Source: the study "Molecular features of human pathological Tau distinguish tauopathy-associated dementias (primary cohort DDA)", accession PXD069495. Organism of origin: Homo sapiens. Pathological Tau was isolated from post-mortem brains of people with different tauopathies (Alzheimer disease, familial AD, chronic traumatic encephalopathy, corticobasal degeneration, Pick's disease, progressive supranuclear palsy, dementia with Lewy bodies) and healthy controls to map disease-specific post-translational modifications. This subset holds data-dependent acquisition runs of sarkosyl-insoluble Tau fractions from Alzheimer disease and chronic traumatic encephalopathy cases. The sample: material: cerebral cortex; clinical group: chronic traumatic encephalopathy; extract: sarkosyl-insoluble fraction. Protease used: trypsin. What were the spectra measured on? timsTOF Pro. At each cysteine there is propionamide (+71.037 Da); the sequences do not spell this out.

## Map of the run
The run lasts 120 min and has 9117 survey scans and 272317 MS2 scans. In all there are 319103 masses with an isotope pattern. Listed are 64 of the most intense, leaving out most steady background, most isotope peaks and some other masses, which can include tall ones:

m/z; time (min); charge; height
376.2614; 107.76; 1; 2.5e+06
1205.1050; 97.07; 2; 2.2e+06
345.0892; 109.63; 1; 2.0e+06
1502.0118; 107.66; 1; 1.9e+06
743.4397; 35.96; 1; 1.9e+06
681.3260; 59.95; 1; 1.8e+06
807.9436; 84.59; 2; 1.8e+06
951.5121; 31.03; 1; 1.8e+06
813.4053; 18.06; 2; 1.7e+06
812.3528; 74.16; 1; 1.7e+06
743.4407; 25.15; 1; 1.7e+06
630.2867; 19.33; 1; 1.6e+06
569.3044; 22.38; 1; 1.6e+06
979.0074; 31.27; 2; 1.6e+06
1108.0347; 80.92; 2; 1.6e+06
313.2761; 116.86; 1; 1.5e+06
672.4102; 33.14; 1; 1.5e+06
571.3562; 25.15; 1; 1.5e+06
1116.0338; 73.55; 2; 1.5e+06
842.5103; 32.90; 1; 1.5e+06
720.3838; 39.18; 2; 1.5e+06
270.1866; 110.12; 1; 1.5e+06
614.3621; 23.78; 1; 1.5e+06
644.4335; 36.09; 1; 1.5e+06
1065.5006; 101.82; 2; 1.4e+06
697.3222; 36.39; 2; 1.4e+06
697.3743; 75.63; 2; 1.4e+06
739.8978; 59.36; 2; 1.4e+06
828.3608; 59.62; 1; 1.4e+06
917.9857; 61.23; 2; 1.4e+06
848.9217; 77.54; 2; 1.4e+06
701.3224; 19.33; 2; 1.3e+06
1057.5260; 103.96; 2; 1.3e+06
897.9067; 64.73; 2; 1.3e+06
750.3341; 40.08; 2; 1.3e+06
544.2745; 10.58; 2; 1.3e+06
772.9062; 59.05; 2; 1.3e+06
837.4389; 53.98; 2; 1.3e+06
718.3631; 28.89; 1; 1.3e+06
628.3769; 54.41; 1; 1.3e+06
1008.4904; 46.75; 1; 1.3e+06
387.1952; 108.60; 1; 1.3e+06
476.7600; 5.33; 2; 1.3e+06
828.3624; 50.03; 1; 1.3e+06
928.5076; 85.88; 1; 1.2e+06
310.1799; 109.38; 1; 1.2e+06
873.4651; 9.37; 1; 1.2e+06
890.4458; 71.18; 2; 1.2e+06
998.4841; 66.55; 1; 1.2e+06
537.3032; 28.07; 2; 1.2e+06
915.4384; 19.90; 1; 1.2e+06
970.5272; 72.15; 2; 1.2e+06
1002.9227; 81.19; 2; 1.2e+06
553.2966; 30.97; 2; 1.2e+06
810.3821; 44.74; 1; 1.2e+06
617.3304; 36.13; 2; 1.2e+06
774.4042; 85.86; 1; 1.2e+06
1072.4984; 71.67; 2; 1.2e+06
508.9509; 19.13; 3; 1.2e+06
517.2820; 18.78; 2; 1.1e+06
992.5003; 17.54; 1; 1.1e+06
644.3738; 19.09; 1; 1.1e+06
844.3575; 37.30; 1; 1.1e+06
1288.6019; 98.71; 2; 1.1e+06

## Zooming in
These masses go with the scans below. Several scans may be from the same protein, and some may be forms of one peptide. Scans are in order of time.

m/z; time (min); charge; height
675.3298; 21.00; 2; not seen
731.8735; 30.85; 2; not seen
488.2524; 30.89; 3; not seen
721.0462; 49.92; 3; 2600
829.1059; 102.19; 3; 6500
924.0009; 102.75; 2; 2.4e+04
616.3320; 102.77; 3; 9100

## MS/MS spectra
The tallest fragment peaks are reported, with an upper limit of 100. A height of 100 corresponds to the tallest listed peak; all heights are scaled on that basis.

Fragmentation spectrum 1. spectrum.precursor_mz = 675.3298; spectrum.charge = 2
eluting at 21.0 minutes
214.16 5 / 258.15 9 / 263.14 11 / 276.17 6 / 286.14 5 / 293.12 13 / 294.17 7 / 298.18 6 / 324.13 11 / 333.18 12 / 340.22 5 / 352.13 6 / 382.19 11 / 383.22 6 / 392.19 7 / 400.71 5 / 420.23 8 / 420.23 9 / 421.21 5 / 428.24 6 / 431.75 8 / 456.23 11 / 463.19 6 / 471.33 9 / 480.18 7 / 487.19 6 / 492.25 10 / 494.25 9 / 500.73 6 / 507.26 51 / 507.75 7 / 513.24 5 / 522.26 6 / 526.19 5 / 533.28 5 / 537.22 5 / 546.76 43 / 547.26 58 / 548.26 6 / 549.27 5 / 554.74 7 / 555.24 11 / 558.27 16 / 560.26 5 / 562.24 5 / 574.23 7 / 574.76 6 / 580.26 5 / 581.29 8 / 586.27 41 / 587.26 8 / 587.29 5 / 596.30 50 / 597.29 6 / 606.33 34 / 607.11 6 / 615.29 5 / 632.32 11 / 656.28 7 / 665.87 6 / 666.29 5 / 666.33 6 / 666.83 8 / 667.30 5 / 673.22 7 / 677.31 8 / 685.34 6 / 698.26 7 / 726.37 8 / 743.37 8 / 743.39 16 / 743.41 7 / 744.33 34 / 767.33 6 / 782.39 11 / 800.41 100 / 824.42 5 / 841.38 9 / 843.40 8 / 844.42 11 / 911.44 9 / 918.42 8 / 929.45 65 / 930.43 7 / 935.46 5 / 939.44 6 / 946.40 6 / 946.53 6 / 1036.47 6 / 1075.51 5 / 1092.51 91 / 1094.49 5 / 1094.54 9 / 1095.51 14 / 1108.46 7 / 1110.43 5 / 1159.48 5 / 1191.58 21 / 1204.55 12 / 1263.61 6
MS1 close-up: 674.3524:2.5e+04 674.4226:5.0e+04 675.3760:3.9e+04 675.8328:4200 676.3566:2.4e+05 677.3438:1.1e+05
Identified fragments: y3 420.23, y4 507.26, y5 606.33, y6 743.39, y7 800.41, y7++ 400.71, y8 929.45, y9 1092.51, y9++ 546.76, y10 1191.58, y10++ 596.30, b3 258.15, b4 421.21, b7 744.33, b8 843.40, b9 930.43, y6-NH3 726.37, y7-H2O 782.39, y7-NH3++ 392.19, y8-H2O 911.44, y8-H2O++ 456.23, y9-NH3 1075.51, y10-H2O++ 587.29, precursor-H2O++ 666.33, YE internal 293.12, EGH internal 324.13, y9++ M+1 547.26, precursor-H2O++ M+1 666.83
ID: SAVYEGHVSCVK
Estimated confidence: very high
Protein: Myotrophin (MTPN, P58546)

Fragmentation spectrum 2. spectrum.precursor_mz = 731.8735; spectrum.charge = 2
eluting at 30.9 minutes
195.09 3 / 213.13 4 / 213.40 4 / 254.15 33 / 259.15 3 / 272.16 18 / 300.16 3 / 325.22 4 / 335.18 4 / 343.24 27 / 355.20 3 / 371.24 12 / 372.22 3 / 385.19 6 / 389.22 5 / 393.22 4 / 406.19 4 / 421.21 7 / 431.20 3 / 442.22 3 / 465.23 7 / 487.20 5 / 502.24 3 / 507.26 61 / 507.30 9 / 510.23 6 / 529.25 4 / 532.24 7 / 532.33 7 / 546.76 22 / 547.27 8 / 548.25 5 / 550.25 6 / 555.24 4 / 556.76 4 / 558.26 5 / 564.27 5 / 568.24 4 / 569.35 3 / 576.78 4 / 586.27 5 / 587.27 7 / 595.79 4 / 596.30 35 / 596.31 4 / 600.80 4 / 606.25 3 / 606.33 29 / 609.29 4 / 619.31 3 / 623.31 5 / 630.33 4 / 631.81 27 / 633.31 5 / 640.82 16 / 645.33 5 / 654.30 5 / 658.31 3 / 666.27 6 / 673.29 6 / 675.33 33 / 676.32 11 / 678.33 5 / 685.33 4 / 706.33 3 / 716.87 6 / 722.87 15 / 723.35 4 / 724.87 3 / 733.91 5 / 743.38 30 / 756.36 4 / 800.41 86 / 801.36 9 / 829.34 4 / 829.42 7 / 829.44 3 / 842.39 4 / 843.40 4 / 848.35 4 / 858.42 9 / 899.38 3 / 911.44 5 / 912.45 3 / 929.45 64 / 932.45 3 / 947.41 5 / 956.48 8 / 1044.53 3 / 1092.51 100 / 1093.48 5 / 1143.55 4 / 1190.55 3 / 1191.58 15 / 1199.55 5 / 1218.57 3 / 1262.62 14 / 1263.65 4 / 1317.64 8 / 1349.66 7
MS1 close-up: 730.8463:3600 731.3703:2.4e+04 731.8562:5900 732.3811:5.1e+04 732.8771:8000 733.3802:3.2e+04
Against scan 1, this peptide measures about 113.09 Da heavier. The peaks in common include that scan's y5, y6, y7, y8, y9, y9++, y10 and y10++. Shifted by that mass: scan 1's b8 to 956.48 (b9 here).
Identified fragments: y4 507.26, y5 606.33, y6 743.38, y7 800.41, y8 929.45, y8++ 465.23, y9 1092.51, y9++ 546.76, y10 1191.58, y10++ 596.30, y11 1262.62, y11++ 631.81, y12 1349.66, y12++ 675.33, b3 272.16, b9 956.48, b11++ 609.29, y8-H2O 911.44, y11-NH3++ 623.31, b3-H2O 254.15, b6-H2O 645.33, b11-H2O 1199.55, precursor-H2O++ 722.87, precursor-NH3++ 723.35, SAVY internal 421.21
ID: LSAVYEGHVSCVK
Estimated confidence: very high
Protein: Myotrophin (MTPN, P58546)

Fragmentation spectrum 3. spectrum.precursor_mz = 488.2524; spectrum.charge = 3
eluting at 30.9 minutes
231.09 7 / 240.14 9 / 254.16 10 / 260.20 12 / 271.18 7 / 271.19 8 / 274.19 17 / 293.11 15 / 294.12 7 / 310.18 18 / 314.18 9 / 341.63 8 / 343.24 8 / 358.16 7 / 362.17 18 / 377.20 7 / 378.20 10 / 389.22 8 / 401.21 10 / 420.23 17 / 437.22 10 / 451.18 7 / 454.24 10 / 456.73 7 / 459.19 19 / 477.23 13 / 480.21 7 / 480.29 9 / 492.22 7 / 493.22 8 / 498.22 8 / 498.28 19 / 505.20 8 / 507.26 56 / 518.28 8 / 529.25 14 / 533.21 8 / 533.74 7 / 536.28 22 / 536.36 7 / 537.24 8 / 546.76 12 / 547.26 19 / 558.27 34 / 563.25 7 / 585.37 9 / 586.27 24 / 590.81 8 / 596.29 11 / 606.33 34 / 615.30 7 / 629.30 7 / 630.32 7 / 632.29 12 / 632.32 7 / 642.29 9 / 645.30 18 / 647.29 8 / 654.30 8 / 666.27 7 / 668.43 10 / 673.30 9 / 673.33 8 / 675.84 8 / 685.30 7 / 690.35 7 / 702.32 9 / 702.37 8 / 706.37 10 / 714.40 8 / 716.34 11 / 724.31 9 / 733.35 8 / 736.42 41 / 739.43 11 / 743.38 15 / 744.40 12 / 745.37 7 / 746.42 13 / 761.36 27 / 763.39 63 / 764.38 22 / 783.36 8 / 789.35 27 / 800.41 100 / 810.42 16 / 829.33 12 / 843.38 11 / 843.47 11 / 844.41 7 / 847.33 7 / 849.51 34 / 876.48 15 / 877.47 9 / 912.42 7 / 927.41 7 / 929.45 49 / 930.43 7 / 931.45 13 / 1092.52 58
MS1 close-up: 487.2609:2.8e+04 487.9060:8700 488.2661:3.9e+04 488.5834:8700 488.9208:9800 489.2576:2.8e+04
Same neutral mass as scan 2, in a different charge state and at about the same time. Shared peaks include scan 2's y4, y5, y6, y7, y8, y9, y9++ and y10++.
Identified fragments: y3 420.23, y4 507.26, y5 606.33, y6 743.38, y7 800.41, y8 929.45, y9 1092.52, y9++ 546.76, y10++ 596.29, y8-NH3 912.42
ID: LSAVYEGHVSCVK
Estimated confidence: very high
Protein: Myotrophin (MTPN, P58546)

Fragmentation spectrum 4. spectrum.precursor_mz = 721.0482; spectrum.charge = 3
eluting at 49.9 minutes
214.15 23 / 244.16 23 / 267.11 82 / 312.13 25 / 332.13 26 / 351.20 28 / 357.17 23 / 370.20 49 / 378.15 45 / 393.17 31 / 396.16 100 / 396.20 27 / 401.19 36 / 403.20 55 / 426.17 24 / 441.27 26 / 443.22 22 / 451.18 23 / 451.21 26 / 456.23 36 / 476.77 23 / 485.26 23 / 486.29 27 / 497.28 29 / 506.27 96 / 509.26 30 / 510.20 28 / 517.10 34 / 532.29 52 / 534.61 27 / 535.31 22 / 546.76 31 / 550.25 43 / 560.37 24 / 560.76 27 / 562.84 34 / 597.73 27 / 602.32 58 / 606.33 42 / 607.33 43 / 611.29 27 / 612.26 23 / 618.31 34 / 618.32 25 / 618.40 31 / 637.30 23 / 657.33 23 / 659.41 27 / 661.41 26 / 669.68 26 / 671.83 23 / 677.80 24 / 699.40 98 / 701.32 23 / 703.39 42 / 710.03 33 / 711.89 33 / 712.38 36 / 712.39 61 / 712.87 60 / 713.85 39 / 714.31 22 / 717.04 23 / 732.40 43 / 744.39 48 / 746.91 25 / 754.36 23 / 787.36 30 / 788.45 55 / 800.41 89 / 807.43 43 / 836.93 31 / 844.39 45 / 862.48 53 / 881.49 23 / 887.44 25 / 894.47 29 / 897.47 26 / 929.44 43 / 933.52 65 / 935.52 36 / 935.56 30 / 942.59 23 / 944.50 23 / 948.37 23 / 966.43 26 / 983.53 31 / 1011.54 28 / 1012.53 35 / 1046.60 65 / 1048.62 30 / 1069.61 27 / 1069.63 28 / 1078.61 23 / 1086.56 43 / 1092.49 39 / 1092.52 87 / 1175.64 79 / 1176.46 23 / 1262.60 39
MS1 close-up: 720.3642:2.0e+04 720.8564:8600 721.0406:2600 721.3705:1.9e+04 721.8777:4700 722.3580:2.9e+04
Relative to scan 3, this peptide measures about 698.39 Da heavier. Recurring here: scan 3's y5, y7, y8, y9 and y9++.
Identified fragments: y5 606.33, y7 800.41, y8 929.44, y9 1092.52, y9++ 546.76, y11 1262.60, y15++ 836.93, y18++ 1012.53, b6 699.40, b10 1069.61, b10++ 535.31, y3-NH3 403.20, y8-H2O++ 456.23, b3-H2O 370.20, b8-H2O 881.49, b9-H2O++ 476.77
ID: HHITPLLSAVYEGHVSCVK
Estimated confidence: high
Protein: Myotrophin (MTPN, P58546)

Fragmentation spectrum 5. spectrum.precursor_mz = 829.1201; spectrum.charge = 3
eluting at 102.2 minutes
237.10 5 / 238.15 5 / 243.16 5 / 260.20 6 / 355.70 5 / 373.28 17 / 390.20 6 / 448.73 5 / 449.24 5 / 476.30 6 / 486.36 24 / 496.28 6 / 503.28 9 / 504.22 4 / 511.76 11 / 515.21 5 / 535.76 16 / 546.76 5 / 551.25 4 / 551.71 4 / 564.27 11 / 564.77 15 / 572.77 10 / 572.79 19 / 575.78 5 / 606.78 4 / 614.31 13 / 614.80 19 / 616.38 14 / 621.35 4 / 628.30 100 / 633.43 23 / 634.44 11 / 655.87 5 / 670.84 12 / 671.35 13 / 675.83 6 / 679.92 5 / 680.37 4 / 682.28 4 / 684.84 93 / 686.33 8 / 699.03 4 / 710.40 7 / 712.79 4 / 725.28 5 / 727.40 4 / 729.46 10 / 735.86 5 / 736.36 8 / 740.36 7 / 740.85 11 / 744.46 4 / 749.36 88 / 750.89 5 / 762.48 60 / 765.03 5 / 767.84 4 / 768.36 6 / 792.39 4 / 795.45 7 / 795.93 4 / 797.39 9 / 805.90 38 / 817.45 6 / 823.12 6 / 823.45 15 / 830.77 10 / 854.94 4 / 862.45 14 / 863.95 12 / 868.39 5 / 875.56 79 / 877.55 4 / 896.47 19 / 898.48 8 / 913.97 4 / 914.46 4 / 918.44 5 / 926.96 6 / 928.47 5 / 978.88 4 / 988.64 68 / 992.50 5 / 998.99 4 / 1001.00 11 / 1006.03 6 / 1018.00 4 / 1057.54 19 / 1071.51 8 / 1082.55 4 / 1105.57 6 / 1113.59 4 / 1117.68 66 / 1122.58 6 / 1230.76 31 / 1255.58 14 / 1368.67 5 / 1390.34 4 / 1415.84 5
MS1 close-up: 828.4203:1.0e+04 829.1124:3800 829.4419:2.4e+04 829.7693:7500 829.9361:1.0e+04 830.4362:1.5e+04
Identified fragments: y2 260.20, y3 373.28, y4 486.36, y5 633.43, y6 762.48, y7 875.56, y8 988.64, y9 1117.68, y10 1230.76, y11++ 679.92, y12 1415.84, y13++ 795.45, b4 476.30, b6 710.40, b6++ 355.70, b8 896.47, b8++ 448.73, b9++ 535.76, b10++ 564.27, b11 1255.58, b11++ 628.30, b12 1368.67, b12++ 684.84, b13++ 749.36, b14++ 805.90, b15++ 862.45, b16++ 926.96, b19++ 1113.59, y6-H2O 744.46, b5-H2O 621.35, b12-H2O++ 675.83, b13-H2O++ 740.36, b13-NH3++ 740.85, b14-NH3++ 797.39, b16-NH3++ 918.44, precursor-H2O+++ 823.12, precursor-NH3+++ 823.45, LEF internal 390.20
ID: KPLHYAADCGQLEILEFLLLK
Estimated confidence: very high
Protein: Myotrophin (MTPN, P58546)

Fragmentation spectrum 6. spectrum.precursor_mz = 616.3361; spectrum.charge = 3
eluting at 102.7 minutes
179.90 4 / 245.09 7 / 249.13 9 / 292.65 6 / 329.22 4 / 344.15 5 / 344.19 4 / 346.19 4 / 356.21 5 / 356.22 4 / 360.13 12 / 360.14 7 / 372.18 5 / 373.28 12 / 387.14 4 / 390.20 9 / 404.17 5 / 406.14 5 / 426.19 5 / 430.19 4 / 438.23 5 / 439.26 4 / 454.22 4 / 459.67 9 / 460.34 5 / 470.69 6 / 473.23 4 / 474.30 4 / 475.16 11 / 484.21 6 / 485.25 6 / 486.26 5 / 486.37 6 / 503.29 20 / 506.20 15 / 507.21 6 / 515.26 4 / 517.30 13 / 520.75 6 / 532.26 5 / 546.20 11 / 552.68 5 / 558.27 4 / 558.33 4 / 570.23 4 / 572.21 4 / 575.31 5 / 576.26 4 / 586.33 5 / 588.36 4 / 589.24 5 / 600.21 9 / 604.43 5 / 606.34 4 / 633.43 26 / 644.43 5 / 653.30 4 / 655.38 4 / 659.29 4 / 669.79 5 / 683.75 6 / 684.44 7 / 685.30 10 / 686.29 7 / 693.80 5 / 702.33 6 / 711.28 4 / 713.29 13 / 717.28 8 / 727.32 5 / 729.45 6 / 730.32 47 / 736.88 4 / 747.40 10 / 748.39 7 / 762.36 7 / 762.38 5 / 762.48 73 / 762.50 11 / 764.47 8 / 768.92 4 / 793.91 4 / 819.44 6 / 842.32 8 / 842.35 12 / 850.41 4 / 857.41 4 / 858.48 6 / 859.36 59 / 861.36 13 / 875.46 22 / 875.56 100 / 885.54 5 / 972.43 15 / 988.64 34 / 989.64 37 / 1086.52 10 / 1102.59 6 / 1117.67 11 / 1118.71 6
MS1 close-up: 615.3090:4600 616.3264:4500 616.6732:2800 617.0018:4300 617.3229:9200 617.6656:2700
Relative to scan 5, the neutral mass is about 638.35 Da lighter. Recurring here: scan 5's y3, y4, y5, y6, y7, y8 and y9. Shifted by that mass: scan 5's b12 to 730.32 (b7 here).
Identified fragments: y3 373.28, y4 486.37, y5 633.43, y6 762.48, y7 875.56, y8 988.64, y9 1117.67, b7 730.32, b8 859.36, b9 972.43, b6-NH3 600.21, b7-NH3 713.29, b8-NH3 842.32, a7 702.33, LEI internal 356.21, CGQ internal 360.13, DCGQ internal 475.16, ILEF internal 503.29, y8 M+1 989.64
ID: AADCGQLEILEFLLLK
Estimated confidence: high
Protein: Myotrophin (MTPN, P58546)

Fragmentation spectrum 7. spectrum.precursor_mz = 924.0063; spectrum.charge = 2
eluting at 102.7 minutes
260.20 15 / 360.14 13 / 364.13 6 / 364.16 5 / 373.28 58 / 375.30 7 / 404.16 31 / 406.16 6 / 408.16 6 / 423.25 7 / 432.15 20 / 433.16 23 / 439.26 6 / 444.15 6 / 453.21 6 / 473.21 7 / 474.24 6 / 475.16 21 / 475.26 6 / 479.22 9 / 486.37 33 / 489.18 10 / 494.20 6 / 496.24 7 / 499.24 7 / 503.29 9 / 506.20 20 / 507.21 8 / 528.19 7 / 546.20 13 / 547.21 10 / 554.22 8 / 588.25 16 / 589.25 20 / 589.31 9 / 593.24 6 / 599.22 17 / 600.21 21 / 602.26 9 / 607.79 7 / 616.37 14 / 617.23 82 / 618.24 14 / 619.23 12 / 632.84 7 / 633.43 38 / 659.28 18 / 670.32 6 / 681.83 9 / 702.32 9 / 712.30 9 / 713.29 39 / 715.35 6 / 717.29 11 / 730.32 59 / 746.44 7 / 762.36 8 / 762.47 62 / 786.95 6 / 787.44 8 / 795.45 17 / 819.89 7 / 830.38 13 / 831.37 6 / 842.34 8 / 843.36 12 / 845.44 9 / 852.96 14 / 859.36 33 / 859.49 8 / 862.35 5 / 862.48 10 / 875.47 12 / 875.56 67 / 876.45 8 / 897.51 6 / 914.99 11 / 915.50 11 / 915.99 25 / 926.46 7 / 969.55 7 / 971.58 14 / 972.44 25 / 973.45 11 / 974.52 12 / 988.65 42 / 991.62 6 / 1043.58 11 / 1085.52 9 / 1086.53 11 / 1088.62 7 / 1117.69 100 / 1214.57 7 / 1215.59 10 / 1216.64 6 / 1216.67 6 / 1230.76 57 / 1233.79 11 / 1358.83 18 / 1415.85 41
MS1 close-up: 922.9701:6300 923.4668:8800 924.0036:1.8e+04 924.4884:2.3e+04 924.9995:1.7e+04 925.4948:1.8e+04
The same neutral mass as scan 6, at another charge and at about the same time. Shared peaks include that scan's b9, y3, y4, y5, y6, y7, y8 and y9.
Identified fragments: y2 260.20, y3 373.28, y4 486.37, y5 633.43, y6 762.47, y7 875.56, y8 988.65, y9 1117.69, y10 1230.76, y11 1358.83, y12 1415.85, y13++ 795.45, y14++ 852.96, b4 432.15, b5 489.18, b6 617.23, b7 730.32, b8 859.36, b9 972.44, b10 1085.52, b11 1214.57, y13-NH3++ 786.95, b6-H2O 599.22, b6-NH3 600.21, b7-NH3 713.29, b8-NH3 842.34, a4 404.16, a7 702.32, a8 831.37, precursor-H2O++ 914.99, CGQ internal 360.14, CGQL internal 473.21, DCGQ internal 475.16, ILEF internal 503.29
ID: AADCGQLEILEFLLLK
Estimated confidence: very high
Protein: Myotrophin (MTPN, P58546)

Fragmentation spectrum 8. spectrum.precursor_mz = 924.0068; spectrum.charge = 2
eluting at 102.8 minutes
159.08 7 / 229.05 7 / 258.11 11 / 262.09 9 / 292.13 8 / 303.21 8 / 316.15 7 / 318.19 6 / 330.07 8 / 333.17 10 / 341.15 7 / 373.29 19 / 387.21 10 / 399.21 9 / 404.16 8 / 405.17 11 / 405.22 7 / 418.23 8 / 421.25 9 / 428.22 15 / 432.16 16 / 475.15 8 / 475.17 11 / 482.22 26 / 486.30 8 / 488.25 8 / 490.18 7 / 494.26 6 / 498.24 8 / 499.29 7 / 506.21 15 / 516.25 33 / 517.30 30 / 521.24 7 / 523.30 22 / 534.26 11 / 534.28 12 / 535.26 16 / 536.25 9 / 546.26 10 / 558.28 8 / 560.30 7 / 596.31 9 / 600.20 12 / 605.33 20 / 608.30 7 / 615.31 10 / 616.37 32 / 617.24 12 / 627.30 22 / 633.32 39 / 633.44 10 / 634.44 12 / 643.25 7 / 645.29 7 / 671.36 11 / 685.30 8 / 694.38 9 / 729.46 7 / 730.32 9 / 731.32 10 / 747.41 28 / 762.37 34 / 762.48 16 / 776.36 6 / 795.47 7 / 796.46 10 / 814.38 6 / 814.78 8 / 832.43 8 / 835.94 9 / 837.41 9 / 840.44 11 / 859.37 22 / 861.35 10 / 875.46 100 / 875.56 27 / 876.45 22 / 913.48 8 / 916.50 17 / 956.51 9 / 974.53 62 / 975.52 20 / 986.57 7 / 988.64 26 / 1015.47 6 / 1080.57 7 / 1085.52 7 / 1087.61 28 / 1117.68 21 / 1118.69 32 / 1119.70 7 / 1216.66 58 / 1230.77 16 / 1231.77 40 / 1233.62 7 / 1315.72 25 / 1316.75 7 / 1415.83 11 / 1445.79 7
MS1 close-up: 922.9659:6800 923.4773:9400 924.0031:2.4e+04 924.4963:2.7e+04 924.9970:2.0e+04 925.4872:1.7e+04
Same precursor as scan 7 and at about the same time. Recurring here: scan 7's y3, y5, y6, y7, y8, y9, y10 and y12.
Identified fragments: y3 373.29, y5 633.44, y6 762.48, y7 875.56, y8 988.64, y9 1117.68, y10 1230.77, y12 1415.83, b3 258.11, b4 432.16, b6 617.24, b7 730.32, b8 859.37, b10 1085.52, b6-NH3 600.20
ID: AADCGQLEILEFLLLK
Estimated confidence: very high
Protein: Myotrophin (MTPN, P58546)

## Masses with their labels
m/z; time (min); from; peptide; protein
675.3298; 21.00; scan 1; SAVYEGHVSCVK; MTPN
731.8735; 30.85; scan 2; LSAVYEGHVSCVK; MTPN
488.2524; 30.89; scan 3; LSAVYEGHVSCVK; MTPN
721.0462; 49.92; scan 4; HHITPLLSAVYEGHVSCVK; MTPN
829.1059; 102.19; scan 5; KPLHYAADCGQLEILEFLLLK; MTPN
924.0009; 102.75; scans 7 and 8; AADCGQLEILEFLLLK; MTPN
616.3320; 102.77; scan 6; AADCGQLEILEFLLLK; MTPN

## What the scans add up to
- Scans 1, 2, 3, 4, 5, 6, 7 and 8: 5 peptides of Myotrophin (MTPN, P58546). These scans cover residues 37-57 and 67-85 of its 118 residues.